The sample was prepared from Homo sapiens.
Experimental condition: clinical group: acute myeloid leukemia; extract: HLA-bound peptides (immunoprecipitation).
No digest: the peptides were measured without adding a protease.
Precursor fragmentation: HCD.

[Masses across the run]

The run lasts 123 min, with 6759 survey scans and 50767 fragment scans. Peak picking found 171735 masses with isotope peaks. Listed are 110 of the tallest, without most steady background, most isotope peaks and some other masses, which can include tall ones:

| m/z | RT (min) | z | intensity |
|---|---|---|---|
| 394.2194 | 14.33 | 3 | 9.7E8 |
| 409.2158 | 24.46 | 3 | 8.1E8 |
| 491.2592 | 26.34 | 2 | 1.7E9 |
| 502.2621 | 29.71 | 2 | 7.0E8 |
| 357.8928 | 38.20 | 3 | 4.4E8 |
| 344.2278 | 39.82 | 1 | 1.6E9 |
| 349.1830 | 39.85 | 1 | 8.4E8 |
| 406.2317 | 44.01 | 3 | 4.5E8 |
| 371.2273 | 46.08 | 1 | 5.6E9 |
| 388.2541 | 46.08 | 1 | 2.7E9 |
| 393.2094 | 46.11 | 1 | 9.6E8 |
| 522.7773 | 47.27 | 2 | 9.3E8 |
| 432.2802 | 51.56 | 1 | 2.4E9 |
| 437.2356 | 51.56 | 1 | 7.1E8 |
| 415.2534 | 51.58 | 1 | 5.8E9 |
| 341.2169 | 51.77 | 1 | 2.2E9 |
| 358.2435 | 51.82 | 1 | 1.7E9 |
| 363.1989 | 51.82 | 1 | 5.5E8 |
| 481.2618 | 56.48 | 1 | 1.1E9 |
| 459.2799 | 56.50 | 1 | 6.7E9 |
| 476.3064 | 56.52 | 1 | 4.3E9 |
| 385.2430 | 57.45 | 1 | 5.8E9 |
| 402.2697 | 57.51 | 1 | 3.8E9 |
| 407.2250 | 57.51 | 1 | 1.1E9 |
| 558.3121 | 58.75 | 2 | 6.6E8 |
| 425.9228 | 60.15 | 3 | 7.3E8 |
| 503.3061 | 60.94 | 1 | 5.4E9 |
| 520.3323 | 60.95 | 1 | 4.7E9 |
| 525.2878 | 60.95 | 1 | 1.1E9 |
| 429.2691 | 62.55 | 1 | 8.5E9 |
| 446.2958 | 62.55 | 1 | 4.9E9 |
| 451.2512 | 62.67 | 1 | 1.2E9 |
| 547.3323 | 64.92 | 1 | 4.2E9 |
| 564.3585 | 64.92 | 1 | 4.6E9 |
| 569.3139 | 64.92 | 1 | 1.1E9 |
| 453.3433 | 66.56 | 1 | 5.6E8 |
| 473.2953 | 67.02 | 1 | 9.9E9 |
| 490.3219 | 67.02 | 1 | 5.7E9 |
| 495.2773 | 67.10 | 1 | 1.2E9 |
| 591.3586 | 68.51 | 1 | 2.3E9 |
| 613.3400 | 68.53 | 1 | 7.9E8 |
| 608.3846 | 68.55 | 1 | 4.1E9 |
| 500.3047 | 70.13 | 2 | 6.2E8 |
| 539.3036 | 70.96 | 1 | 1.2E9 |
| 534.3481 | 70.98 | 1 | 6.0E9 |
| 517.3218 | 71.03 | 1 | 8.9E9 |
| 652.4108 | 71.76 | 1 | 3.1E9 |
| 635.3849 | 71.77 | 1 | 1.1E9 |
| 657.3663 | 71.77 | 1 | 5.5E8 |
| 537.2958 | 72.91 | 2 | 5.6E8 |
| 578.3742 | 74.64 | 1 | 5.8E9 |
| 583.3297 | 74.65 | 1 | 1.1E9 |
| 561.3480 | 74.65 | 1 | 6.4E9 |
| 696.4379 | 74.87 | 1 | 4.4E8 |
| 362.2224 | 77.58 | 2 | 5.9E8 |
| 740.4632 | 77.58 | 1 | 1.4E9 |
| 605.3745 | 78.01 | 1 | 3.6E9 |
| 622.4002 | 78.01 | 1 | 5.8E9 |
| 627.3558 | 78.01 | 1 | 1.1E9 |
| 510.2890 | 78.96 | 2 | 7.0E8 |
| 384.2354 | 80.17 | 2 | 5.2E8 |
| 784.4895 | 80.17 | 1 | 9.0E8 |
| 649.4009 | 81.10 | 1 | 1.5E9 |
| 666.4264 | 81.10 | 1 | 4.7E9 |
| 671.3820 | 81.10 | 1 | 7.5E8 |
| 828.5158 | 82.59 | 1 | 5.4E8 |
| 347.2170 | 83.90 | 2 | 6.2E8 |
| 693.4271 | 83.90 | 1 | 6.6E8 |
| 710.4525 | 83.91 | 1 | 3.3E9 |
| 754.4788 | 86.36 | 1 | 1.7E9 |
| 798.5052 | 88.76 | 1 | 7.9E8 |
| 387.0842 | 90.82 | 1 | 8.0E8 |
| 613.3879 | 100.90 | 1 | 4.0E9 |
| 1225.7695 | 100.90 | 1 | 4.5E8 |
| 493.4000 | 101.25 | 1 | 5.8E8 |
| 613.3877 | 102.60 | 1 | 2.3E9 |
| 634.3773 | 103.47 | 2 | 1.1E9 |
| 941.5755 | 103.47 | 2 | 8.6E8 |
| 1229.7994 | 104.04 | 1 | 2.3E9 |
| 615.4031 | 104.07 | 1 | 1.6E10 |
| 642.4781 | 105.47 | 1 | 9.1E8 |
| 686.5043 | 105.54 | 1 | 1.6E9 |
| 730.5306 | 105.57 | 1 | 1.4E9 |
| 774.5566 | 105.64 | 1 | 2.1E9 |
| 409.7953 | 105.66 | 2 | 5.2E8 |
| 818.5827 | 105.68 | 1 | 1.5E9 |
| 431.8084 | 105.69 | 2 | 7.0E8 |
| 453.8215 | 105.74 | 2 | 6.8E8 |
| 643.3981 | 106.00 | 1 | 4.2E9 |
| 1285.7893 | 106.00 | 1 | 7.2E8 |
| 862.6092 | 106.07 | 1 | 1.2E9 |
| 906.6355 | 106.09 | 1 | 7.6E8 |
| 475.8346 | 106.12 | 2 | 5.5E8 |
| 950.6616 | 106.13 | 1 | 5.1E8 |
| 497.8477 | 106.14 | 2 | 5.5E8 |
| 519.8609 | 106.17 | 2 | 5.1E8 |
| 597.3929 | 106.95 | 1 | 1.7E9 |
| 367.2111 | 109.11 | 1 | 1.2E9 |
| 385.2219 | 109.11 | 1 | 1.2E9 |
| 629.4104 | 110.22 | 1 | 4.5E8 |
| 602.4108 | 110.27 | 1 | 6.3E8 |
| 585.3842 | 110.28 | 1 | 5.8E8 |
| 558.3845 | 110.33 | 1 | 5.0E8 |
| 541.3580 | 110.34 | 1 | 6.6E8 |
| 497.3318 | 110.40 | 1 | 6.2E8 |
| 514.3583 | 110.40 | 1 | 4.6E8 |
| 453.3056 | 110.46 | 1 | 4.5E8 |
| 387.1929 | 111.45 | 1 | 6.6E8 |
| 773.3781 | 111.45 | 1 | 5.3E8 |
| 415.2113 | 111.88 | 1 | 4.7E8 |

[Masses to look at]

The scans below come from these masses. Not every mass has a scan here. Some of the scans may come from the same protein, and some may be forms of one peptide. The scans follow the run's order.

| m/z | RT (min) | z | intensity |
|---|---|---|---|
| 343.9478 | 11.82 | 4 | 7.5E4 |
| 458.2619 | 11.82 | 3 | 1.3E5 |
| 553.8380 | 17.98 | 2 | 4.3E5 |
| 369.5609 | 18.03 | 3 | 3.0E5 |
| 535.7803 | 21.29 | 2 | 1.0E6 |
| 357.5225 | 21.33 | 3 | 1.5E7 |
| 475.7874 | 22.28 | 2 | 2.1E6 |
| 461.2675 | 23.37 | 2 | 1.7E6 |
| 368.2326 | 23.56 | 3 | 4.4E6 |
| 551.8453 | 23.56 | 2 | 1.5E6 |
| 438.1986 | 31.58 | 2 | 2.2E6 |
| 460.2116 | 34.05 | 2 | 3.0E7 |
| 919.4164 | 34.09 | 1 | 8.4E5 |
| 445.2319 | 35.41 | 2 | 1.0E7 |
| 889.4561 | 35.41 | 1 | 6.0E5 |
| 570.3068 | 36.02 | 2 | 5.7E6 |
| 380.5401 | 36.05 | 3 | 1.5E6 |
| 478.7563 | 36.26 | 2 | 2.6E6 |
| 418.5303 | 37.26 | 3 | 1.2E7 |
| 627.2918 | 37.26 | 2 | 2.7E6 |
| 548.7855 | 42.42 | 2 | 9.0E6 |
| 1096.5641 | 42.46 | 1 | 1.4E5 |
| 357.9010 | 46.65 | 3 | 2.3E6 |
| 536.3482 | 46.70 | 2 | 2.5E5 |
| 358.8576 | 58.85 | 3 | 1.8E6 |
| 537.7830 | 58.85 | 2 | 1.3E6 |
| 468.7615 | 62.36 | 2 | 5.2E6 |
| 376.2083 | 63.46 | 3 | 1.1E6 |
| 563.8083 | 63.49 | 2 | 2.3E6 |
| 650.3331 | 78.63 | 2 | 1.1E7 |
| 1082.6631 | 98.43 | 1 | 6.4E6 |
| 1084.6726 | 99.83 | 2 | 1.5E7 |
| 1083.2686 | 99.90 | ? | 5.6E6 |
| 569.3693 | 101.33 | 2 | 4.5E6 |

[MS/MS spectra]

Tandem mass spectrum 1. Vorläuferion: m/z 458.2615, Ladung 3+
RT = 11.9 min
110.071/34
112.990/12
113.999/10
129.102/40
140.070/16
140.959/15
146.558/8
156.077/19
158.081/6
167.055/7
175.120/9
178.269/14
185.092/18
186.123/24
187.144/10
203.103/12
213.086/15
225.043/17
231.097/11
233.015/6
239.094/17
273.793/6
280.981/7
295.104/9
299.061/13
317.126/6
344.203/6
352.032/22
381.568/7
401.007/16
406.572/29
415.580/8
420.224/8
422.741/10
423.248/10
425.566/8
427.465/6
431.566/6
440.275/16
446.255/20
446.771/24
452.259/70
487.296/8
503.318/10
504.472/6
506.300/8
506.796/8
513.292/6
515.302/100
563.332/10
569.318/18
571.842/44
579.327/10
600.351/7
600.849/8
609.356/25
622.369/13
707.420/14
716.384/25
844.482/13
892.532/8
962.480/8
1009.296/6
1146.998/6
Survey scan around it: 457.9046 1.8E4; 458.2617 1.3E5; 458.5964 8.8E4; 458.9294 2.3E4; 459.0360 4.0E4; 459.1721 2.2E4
Peptide call: ETIGKKFEKRH, probability 0.99
Matched peaks: Imm-H at 110.07; y1 at 156.08; GK internal at 186.12; a2 at 203.10; b2-18 at 213.09; b2 at 231.10; y9^3 at 381.57; y6^2 at 422.74; y3-17 at 423.25; y3 at 440.28; p-18^3 at 452.26; y8-18^2 at 506.30; y8-17^2 at 506.80; y8^2 at 515.30; y9-17^2 at 563.33; y4 at 569.32; y9^2 at 571.84; b10-18^2 at 600.35; b10-17^2 at 600.85; b10^2 at 609.36; y10^2 at 622.37; y5 at 716.38; y6 at 844.48

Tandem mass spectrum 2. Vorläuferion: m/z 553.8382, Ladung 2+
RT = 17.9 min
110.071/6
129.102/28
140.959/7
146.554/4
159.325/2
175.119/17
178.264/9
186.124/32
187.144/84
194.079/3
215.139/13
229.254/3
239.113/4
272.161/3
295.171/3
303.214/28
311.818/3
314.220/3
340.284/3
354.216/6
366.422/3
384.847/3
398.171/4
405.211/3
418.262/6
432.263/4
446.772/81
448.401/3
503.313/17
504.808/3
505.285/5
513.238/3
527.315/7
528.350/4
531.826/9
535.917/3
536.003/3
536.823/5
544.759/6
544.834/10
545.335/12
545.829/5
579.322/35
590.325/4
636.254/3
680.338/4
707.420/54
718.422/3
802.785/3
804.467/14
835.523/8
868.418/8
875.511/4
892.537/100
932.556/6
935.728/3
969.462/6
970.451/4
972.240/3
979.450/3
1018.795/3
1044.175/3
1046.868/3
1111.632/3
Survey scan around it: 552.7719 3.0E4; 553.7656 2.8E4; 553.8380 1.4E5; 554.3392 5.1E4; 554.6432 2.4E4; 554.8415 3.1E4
Peptide call: TIGKKFEKR, probability 0.99
Matched peaks: y1 at 175.12; GK internal at 186.12; a2 at 187.14; b2 at 215.14; b3 at 272.16; y2 at 303.21; GKK internal at 314.22; y5^2 at 354.22; KFE internal at 405.21; y6^2 at 418.26; y7^2 at 446.77; y8^2 at 503.31; b5 at 528.35; p-18^2 at 544.83; p-18^2 isotope at 545.34; y4 at 579.32; y5 at 707.42; b7 at 804.47; y6 at 835.52; y7-17 at 875.51; y7 at 892.54; b8 at 932.56

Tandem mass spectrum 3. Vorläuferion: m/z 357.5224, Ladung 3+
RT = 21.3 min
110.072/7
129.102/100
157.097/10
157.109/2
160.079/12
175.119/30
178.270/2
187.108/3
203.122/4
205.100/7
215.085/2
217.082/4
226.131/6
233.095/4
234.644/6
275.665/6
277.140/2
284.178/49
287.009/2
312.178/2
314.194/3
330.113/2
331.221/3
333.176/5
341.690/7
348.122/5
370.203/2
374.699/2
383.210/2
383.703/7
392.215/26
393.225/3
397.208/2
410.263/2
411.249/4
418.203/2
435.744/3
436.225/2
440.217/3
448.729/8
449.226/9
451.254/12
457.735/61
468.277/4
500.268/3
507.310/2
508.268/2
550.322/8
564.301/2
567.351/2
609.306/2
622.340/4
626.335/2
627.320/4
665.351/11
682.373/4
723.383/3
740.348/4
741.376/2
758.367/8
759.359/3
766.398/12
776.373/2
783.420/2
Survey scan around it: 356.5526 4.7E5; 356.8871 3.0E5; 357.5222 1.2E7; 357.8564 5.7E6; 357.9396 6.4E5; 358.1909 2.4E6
Peptide call: GVMTDVHRR, probability 0.99
Matched peaks: Imm-H at 110.07; a2 at 129.10; b2 at 157.10; y1-18 at 157.11; y1 at 175.12; MT-28 internal at 205.10; MT-18 internal at 215.09; TD internal at 217.08; y3-17^2 at 226.13; MT internal at 233.10; y3^2 at 234.64; y4-17^2 at 275.67; y4^2 at 284.18; y2-17 at 314.19; MTD-18 internal at 330.11; y2 at 331.22; y5-17^2 at 333.18; y5^2 at 341.69; MTD internal at 348.12; y6-18^2 at 383.21; y6-17^2 at 383.70; y6^2 at 392.22; b8-17^2 at 440.22; b8^2 at 448.73; y7-17^2 at 449.23; y3-17 at 451.25; y7^2 at 457.74; y3 at 468.28; y4-17 at 550.32; y4 at 567.35; y5-17 at 665.35; y5 at 682.37; b7 at 740.35; y6-17 at 766.40; y6 at 783.42

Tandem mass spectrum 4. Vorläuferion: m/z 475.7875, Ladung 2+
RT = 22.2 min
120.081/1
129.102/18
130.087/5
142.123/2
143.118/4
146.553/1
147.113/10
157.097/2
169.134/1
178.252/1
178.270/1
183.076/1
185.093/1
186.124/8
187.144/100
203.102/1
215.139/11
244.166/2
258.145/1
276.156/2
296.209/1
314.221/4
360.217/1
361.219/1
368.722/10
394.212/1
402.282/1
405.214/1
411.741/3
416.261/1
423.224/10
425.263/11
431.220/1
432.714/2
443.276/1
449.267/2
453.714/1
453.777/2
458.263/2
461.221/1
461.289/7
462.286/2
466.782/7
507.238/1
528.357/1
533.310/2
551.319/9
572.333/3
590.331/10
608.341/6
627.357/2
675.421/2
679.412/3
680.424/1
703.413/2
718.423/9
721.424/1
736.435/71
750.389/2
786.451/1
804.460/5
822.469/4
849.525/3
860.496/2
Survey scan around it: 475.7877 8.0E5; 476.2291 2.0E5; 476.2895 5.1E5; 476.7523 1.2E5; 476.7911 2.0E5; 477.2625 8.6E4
Compared with scan 2, this peptide measures about 156.10 Da lighter. The peaks in common include that scan's b2, b5 and b7. Moved by the same mass: scan 2's y2 to 147.11 (y1 here), y4 to 423.22 (y3 here), y5 to 551.32 (y4 here), y6 to 679.41 (y5 here), y7 to 736.44 (y6 here).
Peptide call: TIGKKFEK, probability 0.99
Matched peaks: Imm-F at 120.08; y1-18 at 129.10; y1-17 at 130.09; y1 at 147.11; GK internal at 186.12; a2 at 187.14; b2 at 215.14; a3 at 244.17; y2-18 at 258.15; y2 at 276.16; GKK internal at 314.22; y6^2 at 368.72; y3-18 at 405.21; y7-18^2 at 416.26; y3 at 423.22; y7^2 at 425.26; GKKF internal at 461.29; p-18^2 at 466.78; b5 at 528.36; y4-18 at 533.31; y4 at 551.32; b6 at 675.42; y5 at 679.41; y6-18 at 718.42; y6 at 736.44; b7-18 at 786.45; b7 at 804.46; y7 at 849.53

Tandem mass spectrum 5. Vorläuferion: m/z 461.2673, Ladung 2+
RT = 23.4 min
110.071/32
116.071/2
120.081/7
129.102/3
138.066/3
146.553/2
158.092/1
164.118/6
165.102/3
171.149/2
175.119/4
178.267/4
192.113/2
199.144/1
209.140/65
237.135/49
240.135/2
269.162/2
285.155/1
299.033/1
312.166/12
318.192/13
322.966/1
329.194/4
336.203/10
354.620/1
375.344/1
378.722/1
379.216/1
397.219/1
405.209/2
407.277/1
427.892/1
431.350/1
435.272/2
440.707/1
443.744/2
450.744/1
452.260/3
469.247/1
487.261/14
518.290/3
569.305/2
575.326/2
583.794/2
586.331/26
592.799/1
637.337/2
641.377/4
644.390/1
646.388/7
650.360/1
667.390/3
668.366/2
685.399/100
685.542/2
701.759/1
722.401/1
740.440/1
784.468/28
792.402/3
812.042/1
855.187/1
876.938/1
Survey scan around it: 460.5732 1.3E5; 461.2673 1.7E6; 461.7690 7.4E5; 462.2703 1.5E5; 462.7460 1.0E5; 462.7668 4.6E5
Peptide call: HVVVGTPGR, probability 0.99
Matched peaks: Imm-H at 110.07; y1-17 at 158.09; VV-28 internal at 171.15; y1 at 175.12; VV internal at 199.14; a2 at 209.14; b2 at 237.14; y6-17^2 at 285.16; y3-17 at 312.17; b3-18 at 318.19; y3 at 329.19; b3 at 336.20; a4 at 407.28; b4 at 435.27; p-18^2 at 452.26; y5-18 at 469.25; y5 at 487.26; y6-17 at 569.31; b6-18 at 575.33; y6 at 586.33; y7-18 at 667.39; y7 at 685.40; y8 at 784.47

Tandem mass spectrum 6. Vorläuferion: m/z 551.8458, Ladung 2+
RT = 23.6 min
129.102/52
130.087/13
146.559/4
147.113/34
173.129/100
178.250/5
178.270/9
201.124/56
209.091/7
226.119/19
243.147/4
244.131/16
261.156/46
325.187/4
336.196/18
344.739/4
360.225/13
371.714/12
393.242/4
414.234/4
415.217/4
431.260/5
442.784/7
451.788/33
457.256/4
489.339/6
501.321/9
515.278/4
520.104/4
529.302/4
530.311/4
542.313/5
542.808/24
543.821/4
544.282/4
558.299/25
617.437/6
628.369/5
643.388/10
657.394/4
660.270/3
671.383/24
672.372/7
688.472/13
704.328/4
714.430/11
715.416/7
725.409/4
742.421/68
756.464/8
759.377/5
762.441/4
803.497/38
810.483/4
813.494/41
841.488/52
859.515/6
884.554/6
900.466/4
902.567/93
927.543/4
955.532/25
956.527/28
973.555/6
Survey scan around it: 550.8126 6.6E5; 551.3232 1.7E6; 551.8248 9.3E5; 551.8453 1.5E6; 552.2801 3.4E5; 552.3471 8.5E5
Peptide call: TVVDAKTLKK, probability 0.99
Matched peaks: y1-18 at 129.10; y1-17 at 130.09; y1 at 147.11; a2 at 173.13; b2 at 201.12; y6^2 at 344.74; VDAK internal at 414.23; b4 at 415.22; y8-18^2 at 442.78; y8^2 at 451.79; y4 at 489.34; y9^2 at 501.32; y5 at 617.44; y6 at 688.47; y7 at 803.50; y8-18 at 884.55; y8 at 902.57

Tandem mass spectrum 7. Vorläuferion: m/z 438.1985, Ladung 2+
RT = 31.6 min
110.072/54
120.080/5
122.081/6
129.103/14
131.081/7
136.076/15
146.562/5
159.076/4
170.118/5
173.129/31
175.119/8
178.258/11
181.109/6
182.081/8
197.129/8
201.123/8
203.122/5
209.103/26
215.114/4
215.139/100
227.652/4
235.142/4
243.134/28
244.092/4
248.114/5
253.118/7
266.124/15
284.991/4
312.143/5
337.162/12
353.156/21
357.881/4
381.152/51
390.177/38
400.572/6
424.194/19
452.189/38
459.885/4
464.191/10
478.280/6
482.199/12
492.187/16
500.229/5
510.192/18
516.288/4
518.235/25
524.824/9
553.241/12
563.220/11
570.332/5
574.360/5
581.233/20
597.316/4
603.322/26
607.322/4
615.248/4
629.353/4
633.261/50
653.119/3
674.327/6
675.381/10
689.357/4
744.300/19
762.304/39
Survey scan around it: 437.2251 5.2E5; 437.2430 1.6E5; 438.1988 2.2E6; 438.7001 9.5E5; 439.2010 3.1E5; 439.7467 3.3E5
Peptide call: LEDAGHYA, probability 0.85
Matched peaks: Imm-H at 110.07; Imm-Y at 136.08; a2 at 215.14; b2 at 243.13; DAG internal at 244.09; y2 at 253.12; AGH internal at 266.12; b6^2 at 312.14; DAGH internal at 381.15; y3 at 390.18; y5 at 518.24; y6-18 at 615.25; y6 at 633.26; y7-18 at 744.30; y7 at 762.30

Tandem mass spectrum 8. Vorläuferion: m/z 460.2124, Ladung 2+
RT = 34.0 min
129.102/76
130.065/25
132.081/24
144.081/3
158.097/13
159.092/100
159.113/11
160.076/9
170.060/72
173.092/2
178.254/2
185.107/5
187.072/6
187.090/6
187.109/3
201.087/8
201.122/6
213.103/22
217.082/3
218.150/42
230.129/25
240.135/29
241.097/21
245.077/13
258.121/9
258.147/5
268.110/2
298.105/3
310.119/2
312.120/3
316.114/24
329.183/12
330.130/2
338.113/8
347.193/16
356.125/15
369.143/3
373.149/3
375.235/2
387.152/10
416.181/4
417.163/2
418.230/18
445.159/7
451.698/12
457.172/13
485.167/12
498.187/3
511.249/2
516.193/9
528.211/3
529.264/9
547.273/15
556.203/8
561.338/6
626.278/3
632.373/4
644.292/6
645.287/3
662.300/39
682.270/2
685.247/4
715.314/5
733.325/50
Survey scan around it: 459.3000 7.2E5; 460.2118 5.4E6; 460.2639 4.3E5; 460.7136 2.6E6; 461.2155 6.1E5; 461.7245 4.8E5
Peptide call: WADEAEKA, probability 0.99
Matched peaks: Imm-W at 159.09; EA-28 internal at 173.09; AD internal at 187.07; EA internal at 201.09; y2-17 at 201.12; DE-28 internal at 217.08; y2 at 218.15; a2 at 230.13; EK-18 internal at 240.14; DE internal at 245.08; b2 at 258.12; EK internal at 258.15; ADE-18 internal at 298.11; EAE-18 internal at 312.12; ADE internal at 316.11; y3-18 at 329.18; EAE internal at 330.13; y3 at 347.19; b3 at 373.15; ADEA internal at 387.15; y4 at 418.23; DEAE internal at 445.16; p-17^2 at 451.70; y5-18 at 529.26; y5 at 547.27; y6-18 at 644.29; y6 at 662.30

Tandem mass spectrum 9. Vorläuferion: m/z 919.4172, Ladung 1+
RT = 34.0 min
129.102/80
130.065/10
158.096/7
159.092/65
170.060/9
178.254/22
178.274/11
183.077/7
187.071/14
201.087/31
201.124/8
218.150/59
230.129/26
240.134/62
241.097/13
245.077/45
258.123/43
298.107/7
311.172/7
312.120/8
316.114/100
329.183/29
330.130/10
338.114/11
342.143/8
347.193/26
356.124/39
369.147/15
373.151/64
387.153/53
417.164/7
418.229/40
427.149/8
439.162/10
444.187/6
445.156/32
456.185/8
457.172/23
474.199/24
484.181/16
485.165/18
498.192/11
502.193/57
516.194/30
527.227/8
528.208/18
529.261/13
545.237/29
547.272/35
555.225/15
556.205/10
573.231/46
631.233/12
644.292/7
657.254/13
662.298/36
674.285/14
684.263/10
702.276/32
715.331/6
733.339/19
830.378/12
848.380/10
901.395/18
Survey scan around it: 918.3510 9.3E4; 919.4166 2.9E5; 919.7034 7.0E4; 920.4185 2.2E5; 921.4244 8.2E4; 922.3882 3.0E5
Same neutral mass as scan 8, at another charge and at about the same time. The peaks in common include that scan's b2, b3, y2, y3, y4, y5 and y6.
Peptide call: WADEAEKA, probability 0.99
Matched peaks: Imm-W at 159.09; EA-18 internal at 183.08; AD internal at 187.07; EA internal at 201.09; y2 at 218.15; a2 at 230.13; DE internal at 245.08; b2 at 258.12; EAE-18 internal at 312.12; ADE internal at 316.11; y3-18 at 329.18; EAE internal at 330.13; y3 at 347.19; b3 at 373.15; ADEA internal at 387.15; y4 at 418.23; DEAE internal at 445.16; a4 at 474.20; b4-18 at 484.18; b4 at 502.19; y5-18 at 529.26; a5 at 545.24; y5 at 547.27; b5-18 at 555.23; b5 at 573.23; y6-18 at 644.29; y6 at 662.30; b6-18 at 684.26; b6 at 702.28; y7-18 at 715.33; y7 at 733.34

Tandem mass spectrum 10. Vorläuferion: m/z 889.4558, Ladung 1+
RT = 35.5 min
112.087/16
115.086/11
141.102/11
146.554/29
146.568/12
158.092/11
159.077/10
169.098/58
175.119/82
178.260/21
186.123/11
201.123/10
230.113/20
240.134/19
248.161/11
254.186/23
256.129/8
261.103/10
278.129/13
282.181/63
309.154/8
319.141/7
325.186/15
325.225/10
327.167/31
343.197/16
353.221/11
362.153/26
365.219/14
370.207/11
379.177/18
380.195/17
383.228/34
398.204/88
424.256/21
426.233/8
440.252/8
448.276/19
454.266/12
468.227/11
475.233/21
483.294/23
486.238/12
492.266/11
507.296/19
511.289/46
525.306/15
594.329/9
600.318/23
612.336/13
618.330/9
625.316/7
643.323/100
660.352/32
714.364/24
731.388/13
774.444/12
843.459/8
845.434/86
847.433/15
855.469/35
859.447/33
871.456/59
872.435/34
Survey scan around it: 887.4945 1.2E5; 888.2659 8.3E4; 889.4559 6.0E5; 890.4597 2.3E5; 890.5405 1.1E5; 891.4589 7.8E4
Peptide call: SAAPAITCR, probability 0.99
Matched peaks: Imm-R-17 at 112.09; AP-28 internal at 141.10; b2 at 159.08; AP internal at 169.10; y1 at 175.12; b3 at 230.11; AAP internal at 240.13; y2 at 278.13; PAI internal at 282.18; b4-18 at 309.15; b4 at 327.17; APAI internal at 353.22; a5 at 370.21; y3 at 379.18; b5-18 at 380.20; PAIT internal at 383.23; b5 at 398.20; y4-17 at 475.23; a6 at 483.29; PAITC internal at 486.24; y4 at 492.27; b6 at 511.29; b7-18 at 594.33; b7 at 612.34; y6-17 at 643.32; y6 at 660.35; y7-17 at 714.36; y7 at 731.39; p-17 at 872.44

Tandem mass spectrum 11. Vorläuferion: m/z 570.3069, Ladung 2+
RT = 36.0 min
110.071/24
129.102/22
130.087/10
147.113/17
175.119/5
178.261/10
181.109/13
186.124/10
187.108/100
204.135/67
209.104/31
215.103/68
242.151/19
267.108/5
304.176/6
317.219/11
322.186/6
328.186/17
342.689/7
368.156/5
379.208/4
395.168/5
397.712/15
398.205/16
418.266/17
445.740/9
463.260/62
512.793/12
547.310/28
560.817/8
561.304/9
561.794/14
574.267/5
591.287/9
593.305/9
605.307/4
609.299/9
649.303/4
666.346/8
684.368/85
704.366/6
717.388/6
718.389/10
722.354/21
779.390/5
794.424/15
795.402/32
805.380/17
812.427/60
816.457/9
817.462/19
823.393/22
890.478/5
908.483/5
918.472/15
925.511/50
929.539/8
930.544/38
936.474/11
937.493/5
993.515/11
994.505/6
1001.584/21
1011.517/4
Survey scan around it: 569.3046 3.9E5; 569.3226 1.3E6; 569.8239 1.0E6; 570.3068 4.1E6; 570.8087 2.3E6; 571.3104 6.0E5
Peptide call: DVIQHETIGK, probability 0.99
Matched peaks: Imm-H at 110.07; y1-18 at 129.10; y1-17 at 130.09; y1 at 147.11; y2-18 at 186.12; a2 at 187.11; y2 at 204.14; b2 at 215.10; IQ internal at 242.15; HE internal at 267.11; y3 at 317.22; b3 at 328.19; y6^2 at 342.69; HET internal at 368.16; IQH internal at 379.21; QHE internal at 395.17; y7-18^2 at 397.71; y7-17^2 at 398.21; y4 at 418.27; y8^2 at 463.26; y9^2 at 512.79; y5 at 547.31; p-18^2 at 561.30; p-17^2 at 561.79; b5 at 593.31; y6 at 684.37; b6 at 722.35; y7-18 at 794.42; y7-17 at 795.40; b7-18 at 805.38; y7 at 812.43; b7 at 823.39; y8-17 at 908.48; b8-18 at 918.47; y8 at 925.51; b8 at 936.47

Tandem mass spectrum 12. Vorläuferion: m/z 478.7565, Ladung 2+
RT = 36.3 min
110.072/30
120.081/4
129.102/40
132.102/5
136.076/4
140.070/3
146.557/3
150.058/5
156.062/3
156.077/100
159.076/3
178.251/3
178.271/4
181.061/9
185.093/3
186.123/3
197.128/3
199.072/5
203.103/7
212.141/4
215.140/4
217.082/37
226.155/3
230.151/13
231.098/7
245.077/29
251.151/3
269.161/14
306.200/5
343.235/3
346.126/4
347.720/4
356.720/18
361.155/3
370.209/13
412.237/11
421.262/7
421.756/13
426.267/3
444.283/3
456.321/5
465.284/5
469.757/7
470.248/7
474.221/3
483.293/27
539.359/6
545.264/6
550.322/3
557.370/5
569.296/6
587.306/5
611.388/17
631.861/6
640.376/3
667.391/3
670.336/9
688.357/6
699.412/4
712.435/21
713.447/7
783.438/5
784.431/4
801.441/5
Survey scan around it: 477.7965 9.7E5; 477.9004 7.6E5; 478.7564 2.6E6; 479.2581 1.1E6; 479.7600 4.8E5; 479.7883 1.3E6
Peptide call: DETKLTLH, probability 0.99
Matched peaks: Imm-H at 110.07; y1 at 156.08; LT-18 internal at 197.13; ET-28 internal at 203.10; TK-18 internal at 212.14; LT internal at 215.14; a2 at 217.08; TK internal at 230.15; ET internal at 231.10; b2 at 245.08; y2-18 at 251.15; y2 at 269.16; y5^2 at 306.20; TKL internal at 343.24; b3 at 346.13; y6-18^2 at 347.72; y6^2 at 356.72; y3 at 370.21; y7-18^2 at 412.24; TKLT internal at 444.28; KLTL internal at 456.32; y4-18 at 465.28; p-18^2 at 469.76; p-17^2 at 470.25; b4 at 474.22; y4 at 483.29; b5-18 at 569.30; b5 at 587.31; y5 at 611.39; b6-18 at 670.34; b6 at 688.36; y6 at 712.44; b7 at 801.44

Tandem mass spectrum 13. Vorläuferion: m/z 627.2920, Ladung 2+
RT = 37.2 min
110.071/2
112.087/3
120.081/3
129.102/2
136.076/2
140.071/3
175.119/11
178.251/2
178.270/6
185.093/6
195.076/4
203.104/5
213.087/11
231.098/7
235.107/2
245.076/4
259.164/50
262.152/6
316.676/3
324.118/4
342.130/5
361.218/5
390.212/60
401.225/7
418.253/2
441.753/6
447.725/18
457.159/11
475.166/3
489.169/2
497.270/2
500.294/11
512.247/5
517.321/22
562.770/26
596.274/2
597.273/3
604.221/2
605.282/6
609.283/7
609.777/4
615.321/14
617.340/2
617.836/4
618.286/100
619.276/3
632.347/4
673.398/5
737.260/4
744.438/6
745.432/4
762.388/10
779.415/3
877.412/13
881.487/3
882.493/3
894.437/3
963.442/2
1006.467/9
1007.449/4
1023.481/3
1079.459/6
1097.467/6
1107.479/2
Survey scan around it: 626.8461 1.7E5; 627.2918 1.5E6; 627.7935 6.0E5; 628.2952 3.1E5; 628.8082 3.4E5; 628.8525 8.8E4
Peptide call: ETEDFDVRSR, probability 0.99
Matched peaks: Imm-R-17 at 112.09; Imm-F at 120.08; y1 at 175.12; a2 at 203.10; b2-18 at 213.09; b2 at 231.10; ED internal at 245.08; y2 at 262.15; y5^2 at 316.68; b3-18 at 342.13; y6^2 at 390.21; y3-17 at 401.23; y3 at 418.25; y7^2 at 447.73; b4-18 at 457.16; b4 at 475.17; y4-17 at 500.29; y8^2 at 512.25; y4 at 517.32; y9^2 at 562.77; b5-18 at 604.22; y5-17 at 615.32; p-18^2 at 618.29; y5 at 632.35; b6 at 737.26; y6-17 at 762.39; y6 at 779.42; y7-17 at 877.41; y7 at 894.44; y8-17 at 1006.47; y8 at 1023.48; b9 at 1079.46

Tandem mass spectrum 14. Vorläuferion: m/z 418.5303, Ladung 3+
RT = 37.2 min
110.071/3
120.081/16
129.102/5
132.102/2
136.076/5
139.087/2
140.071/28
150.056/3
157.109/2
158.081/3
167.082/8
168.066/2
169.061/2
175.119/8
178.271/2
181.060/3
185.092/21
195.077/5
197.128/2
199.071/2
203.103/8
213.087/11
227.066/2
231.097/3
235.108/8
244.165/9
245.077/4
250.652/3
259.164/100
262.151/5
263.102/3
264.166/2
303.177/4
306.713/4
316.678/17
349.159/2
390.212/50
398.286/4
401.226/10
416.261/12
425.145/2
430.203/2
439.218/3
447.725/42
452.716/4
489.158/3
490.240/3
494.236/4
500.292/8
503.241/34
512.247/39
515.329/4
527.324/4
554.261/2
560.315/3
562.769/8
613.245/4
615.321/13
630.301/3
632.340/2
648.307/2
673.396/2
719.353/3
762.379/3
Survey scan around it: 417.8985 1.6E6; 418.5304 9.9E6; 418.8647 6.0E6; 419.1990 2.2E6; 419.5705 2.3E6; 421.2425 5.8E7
The same neutral mass as scan 13, at another charge and at about the same time. Shared peaks include scan 13's b2, y1, y2, y5^2, y6^2, y7^2, y8^2 and y9^2.
Peptide call: ETEDFDVRSR, probability 0.99
Matched peaks: Imm-F at 120.08; y1-18 at 157.11; y1 at 175.12; a2 at 203.10; b2-18 at 213.09; ED-18 internal at 227.07; b2 at 231.10; DF-28 internal at 235.11; ED internal at 245.08; y4-17^2 at 250.65; y4^2 at 259.16; y2 at 262.15; DF internal at 263.10; y5^2 at 316.68; y6^2 at 390.21; y3-17 at 401.23; y7^2 at 447.73; y4-17 at 500.29; y8-18^2 at 503.24; y8^2 at 512.25; y9-17^2 at 554.26; y9^2 at 562.77; y5-17 at 615.32

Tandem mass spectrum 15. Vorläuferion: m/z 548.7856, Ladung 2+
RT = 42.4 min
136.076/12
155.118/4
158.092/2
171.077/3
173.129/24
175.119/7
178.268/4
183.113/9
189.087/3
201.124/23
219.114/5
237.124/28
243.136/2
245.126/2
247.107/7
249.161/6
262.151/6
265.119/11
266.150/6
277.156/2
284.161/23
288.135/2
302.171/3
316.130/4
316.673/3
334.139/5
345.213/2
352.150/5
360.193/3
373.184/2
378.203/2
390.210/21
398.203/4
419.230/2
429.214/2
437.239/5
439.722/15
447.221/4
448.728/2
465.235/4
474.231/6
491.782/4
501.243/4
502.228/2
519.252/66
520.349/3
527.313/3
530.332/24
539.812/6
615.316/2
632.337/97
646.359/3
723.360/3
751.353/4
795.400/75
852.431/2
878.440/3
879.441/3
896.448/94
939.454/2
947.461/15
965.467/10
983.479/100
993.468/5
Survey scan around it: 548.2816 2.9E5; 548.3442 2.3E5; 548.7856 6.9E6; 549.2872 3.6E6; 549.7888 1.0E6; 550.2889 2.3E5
Peptide call: ISTYIEQSR, probability 0.99
Matched peaks: Imm-Y at 136.08; y1-17 at 158.09; ST-18 internal at 171.08; a2 at 173.13; y1 at 175.12; b2-18 at 183.11; ST internal at 189.09; b2 at 201.12; TY-28 internal at 237.12; IE internal at 243.14; y2-17 at 245.13; TY-18 internal at 247.11; YI-28 internal at 249.16; y2 at 262.15; TY internal at 265.12; YI internal at 277.16; b3-18 at 284.16; b3 at 302.17; y5^2 at 316.67; STY-18 internal at 334.14; STY internal at 352.15; TYI-18 internal at 360.19; y3-17 at 373.18; TYI internal at 378.20; y3 at 390.21; y6^2 at 398.20; a4 at 437.24; y7-18^2 at 439.72; b4-18 at 447.22; y7^2 at 448.73; b4 at 465.24; y4-18 at 501.24; y4-17 at 502.23; y4 at 519.25; y5-17 at 615.32; y5 at 632.34; y6 at 795.40; y7-18 at 878.44; y7-18 isotope at 879.44; y7 at 896.45; y8-18 at 965.47; y8 at 983.48

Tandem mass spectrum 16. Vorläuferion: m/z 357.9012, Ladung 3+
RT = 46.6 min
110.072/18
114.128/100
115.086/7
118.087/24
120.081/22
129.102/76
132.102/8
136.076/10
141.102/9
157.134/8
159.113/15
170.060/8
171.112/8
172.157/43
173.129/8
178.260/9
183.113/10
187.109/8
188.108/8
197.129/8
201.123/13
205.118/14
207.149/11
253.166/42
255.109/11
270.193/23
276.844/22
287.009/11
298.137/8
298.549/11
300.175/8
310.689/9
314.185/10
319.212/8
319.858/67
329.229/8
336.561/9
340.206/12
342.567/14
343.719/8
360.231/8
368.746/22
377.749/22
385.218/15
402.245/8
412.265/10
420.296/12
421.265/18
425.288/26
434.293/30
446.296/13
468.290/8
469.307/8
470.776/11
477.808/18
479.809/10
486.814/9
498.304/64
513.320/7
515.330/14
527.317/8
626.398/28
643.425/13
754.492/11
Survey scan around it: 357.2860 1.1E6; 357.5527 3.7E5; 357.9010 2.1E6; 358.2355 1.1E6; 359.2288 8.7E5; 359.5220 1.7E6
Peptide call: IRLDKKLSV, probability 0.99
Matched peaks: y1 at 118.09; y2-18 at 187.11; y2 at 205.12; b2-17 at 253.17; b2 at 270.19; b6-18^2 at 368.75; b6^2 at 377.75; RLD internal at 385.22; b7-18^2 at 425.29; b7^2 at 434.29; y4 at 446.30; b8^2 at 477.81; y8^2 at 479.81; b4 at 498.30; b5 at 626.40; b6 at 754.49

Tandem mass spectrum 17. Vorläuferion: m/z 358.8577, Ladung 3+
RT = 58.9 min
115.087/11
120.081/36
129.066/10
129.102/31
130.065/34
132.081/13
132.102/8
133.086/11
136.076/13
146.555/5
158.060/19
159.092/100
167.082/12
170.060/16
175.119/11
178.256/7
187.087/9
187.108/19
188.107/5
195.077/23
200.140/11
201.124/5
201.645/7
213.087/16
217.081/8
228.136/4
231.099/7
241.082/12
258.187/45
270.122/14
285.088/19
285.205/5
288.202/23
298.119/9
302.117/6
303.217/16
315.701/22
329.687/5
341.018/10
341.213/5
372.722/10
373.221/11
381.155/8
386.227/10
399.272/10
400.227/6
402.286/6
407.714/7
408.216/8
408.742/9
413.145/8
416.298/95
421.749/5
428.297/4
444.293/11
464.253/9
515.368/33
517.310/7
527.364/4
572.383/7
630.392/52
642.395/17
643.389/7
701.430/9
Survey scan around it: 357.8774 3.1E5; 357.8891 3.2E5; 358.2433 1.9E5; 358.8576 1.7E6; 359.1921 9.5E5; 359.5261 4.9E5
Peptide call: EEWDVKRL, probability 0.99
Matched peaks: y1 at 132.10; Imm-W at 159.09; y3-17^2 at 200.14; a2 at 231.10; b2-18 at 241.08; y4^2 at 258.19; KR internal at 285.21; y2 at 288.20; WD internal at 302.12; y5^2 at 315.70; y3-17 at 399.27; y6-17^2 at 400.23; y6^2 at 408.74; y3 at 416.30; y7-18^2 at 464.25; y4 at 515.37; y5 at 630.39

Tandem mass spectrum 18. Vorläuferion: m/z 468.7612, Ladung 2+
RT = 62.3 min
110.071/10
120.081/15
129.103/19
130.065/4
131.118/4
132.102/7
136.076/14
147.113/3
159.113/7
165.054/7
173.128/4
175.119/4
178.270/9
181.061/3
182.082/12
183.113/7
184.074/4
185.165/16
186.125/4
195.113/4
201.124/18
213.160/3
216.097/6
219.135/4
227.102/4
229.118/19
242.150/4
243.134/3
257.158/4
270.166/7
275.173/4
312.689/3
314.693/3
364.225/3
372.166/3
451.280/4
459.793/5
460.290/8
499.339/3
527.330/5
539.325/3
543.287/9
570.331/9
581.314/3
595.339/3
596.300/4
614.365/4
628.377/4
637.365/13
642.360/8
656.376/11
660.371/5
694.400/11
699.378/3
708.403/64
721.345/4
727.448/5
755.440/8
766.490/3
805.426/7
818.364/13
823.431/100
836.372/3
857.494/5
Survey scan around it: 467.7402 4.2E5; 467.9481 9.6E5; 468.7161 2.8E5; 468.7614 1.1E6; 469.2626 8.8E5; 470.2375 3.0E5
Peptide call: IDASRLVY, probability 0.99
Matched peaks: Imm-Y at 136.08; y1 at 182.08; LV-28 internal at 185.17; a2 at 201.12; LV internal at 213.16; b2 at 229.12; b5 at 543.29; a6 at 628.38; y5 at 637.37; b6 at 656.38; y6 at 708.40; a7 at 727.45; b7 at 755.44; y7-18 at 805.43; y7 at 823.43

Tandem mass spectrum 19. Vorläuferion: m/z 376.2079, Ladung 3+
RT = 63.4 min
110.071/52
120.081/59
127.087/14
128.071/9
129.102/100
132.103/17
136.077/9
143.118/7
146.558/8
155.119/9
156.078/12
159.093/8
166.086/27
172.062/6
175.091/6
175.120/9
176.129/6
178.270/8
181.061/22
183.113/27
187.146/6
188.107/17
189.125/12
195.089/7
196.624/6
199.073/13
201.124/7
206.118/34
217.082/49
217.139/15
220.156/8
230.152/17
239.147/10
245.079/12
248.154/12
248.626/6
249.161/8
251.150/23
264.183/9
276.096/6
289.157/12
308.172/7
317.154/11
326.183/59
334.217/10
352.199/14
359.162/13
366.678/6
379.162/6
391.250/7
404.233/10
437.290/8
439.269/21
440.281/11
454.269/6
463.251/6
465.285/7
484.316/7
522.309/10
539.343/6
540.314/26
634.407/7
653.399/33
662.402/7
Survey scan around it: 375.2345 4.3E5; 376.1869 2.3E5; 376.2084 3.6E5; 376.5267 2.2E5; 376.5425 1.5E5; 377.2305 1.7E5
Relative to scan 12, this peptide measures about 170.10 Da heavier. Shared peaks include scan 12's b2. Shifted by that mass, divided by the ion's charge: scan 12's y1 to 326.18 (y3 here), y2 to 439.27 (y4 here), y3 to 540.31 (y5 here), y4 to 653.40 (y6 here), y5^2 to 391.25 (y7^2 here).
Peptide call: DETKLTLHGL, probability 0.99
Matched peaks: Imm-H at 110.07; y1 at 132.10; y2 at 189.13; a2 at 217.08; b2 at 245.08; y3-18 at 308.17; y3 at 326.18; TLH internal at 352.20; y7^2 at 391.25; y4 at 439.27; LTLH internal at 465.29; y5-18 at 522.31; y5 at 540.31; y6 at 653.40

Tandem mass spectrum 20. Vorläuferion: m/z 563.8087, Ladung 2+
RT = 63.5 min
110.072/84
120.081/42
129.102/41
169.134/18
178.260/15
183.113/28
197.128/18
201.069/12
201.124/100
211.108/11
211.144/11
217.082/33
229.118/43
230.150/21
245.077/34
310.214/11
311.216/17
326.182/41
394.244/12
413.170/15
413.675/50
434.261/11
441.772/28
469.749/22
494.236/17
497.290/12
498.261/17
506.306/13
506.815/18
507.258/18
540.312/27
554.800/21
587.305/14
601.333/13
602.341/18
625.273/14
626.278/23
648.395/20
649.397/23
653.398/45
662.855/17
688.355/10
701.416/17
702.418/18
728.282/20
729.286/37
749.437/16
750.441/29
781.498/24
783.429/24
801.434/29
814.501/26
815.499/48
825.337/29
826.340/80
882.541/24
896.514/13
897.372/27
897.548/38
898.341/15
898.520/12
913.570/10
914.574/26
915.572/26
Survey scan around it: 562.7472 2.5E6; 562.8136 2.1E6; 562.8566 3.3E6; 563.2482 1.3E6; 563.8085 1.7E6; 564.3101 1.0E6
The same neutral mass as scan 19, at another charge and at about the same time. The peaks in common include that scan's b2, y3, y5 and y6.
Peptide call: DETKLTLHGL, probability 0.99
Matched peaks: Imm-H at 110.07; a2 at 217.08; b2 at 245.08; y3 at 326.18; y8^2 at 441.77; b8^2 at 469.75; y9-18^2 at 497.29; b9^2 at 498.26; y5 at 540.31; p-18^2 at 554.80; b5 at 587.31; y6 at 653.40; b6 at 688.36; y7 at 781.50; b7-18 at 783.43; b7 at 801.43; y8 at 882.54

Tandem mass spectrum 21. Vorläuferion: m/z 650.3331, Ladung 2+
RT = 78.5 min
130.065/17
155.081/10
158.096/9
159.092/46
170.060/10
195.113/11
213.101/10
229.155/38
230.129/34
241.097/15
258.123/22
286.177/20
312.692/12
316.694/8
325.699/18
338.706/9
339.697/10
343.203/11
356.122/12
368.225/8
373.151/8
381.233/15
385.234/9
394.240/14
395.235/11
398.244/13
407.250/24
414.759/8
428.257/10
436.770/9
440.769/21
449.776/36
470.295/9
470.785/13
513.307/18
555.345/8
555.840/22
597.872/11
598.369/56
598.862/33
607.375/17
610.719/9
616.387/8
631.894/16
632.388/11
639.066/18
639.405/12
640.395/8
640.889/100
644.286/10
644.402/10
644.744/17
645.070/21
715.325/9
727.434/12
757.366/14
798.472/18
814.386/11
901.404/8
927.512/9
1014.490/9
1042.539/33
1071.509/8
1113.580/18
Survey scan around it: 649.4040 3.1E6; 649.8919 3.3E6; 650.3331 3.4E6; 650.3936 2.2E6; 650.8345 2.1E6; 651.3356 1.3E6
Against scan 8, the neutral mass is about 380.24 Da heavier. Shared peaks include scan 8's b2 and b3. Shifted by that mass: that scan's y3 to 727.43 (y7 here), y4 to 798.47 (y8 here), y5 to 927.51 (y9 here), y6 to 1042.54 (y10 here).
Peptide call: WADEAEKALGPL, probability 0.99
Matched peaks: Imm-W at 159.09; y2 at 229.16; a2 at 230.13; b2 at 258.12; y3 at 286.18; b3 at 373.15; y5 at 470.30; y7 at 727.43; y8 at 798.47; b8 at 901.40; y9 at 927.51; b9 at 1014.49; y10 at 1042.54; b10 at 1071.51; y11 at 1113.58

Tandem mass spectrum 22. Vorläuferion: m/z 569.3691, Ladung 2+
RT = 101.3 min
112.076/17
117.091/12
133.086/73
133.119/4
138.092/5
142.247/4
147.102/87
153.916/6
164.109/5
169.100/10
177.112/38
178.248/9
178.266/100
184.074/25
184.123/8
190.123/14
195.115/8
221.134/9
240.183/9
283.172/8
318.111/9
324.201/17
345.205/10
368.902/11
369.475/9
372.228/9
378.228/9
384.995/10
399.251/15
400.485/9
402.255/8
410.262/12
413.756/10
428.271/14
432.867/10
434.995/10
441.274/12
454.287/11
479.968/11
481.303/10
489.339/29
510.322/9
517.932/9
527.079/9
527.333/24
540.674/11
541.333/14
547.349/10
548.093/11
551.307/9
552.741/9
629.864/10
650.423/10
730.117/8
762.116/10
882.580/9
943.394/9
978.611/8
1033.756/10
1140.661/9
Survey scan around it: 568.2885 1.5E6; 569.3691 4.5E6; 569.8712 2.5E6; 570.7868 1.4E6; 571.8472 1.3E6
Peptide call: unassigned

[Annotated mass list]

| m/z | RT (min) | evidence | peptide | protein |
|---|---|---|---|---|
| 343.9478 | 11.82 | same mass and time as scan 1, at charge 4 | ETIGKKFEKRH | XRCC5 |
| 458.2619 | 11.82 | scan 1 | ETIGKKFEKRH | XRCC5 |
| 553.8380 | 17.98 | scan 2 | TIGKKFEKR | XRCC5 |
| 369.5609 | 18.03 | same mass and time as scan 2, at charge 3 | TIGKKFEKR | XRCC5 |
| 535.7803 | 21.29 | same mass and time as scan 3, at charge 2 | GVMTDVHRR | NSMCE1 |
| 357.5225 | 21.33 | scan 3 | GVMTDVHRR | NSMCE1 |
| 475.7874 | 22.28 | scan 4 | TIGKKFEK | XRCC5 |
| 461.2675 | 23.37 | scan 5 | HVVVGTPGR | DDX39A |
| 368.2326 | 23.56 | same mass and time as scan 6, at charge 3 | TVVDAKTLKK | XRCC5 |
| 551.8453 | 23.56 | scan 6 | TVVDAKTLKK | XRCC5 |
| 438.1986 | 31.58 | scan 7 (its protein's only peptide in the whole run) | LEDAGHYA | MYBPC3 (rests on one peptide) |
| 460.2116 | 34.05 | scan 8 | WADEAEKA | SELPLG |
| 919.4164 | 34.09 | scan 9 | WADEAEKA | SELPLG |
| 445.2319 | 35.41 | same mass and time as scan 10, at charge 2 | SAAPAITCR | PSMF1 |
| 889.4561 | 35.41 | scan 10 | SAAPAITCR | PSMF1 |
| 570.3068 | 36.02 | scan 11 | DVIQHETIGK | XRCC5 |
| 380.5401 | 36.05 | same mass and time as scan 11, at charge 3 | DVIQHETIGK | XRCC5 |
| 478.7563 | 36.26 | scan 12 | DETKLTLH | DDX39A (or a close relative) |
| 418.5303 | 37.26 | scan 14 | ETEDFDVRSR | CTNNA1 |
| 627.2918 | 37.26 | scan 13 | ETEDFDVRSR | CTNNA1 |
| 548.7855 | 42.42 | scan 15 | ISTYIEQSR | DDX39A |
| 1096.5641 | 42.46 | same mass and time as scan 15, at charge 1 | ISTYIEQSR | DDX39A |
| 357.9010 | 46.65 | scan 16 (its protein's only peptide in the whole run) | IRLDKKLSV | TTC12 (rests on one peptide) |
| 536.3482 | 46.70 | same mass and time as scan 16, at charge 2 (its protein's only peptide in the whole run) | IRLDKKLSV | TTC12 (rests on one peptide) |
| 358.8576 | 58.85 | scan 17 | EEWDVKRL | NSMCE1 |
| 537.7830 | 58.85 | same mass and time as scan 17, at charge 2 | EEWDVKRL | NSMCE1 |
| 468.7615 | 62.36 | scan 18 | IDASRLVY | CTNNA1 (or a close relative) |
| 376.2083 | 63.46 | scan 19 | DETKLTLHGL | DDX39A (or a close relative) |
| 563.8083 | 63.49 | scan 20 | DETKLTLHGL | DDX39A (or a close relative) |
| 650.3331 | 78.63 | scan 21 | WADEAEKALGPL | SELPLG |
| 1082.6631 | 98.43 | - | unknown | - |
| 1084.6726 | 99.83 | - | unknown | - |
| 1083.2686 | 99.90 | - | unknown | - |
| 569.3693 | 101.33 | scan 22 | unknown | - |

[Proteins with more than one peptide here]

- Scans 1, 2, 4, 6 and 11: 5 peptides of X-ray repair cross-complementing protein 5 (XRCC5, P13010). These scans cover residues 116-131 and 277-286 of its 732 residues.
- Scans 3 and 17: 2 peptides of Non-structural maintenance of chromosomes element 1 homolog (NSMCE1, Q8WV22). These scans cover residues 9-17 and 29-36 of its 266 residues.
- Scans 5, 12, 15, 19 and 20: 4 peptides of ATP-dependent RNA helicase DDX39A (DDX39A, O00148). These scans cover residues 166-174, 252-261 and 419-427 of its 427 residues. 2 of the peptides could also come from a close relative.
- Scans 8, 9 and 21: 2 peptides of P-selectin glycoprotein ligand 1 (SELPLG, Q14242). These scans cover residues 24-35 of its 412 residues.
- Scans 13, 14 and 18: 2 peptides of Catenin alpha-1 (CTNNA1, P35221). These scans cover residues 612-619 and 644-653 of its 906 residues. 1 of the peptides could also come from a close relative.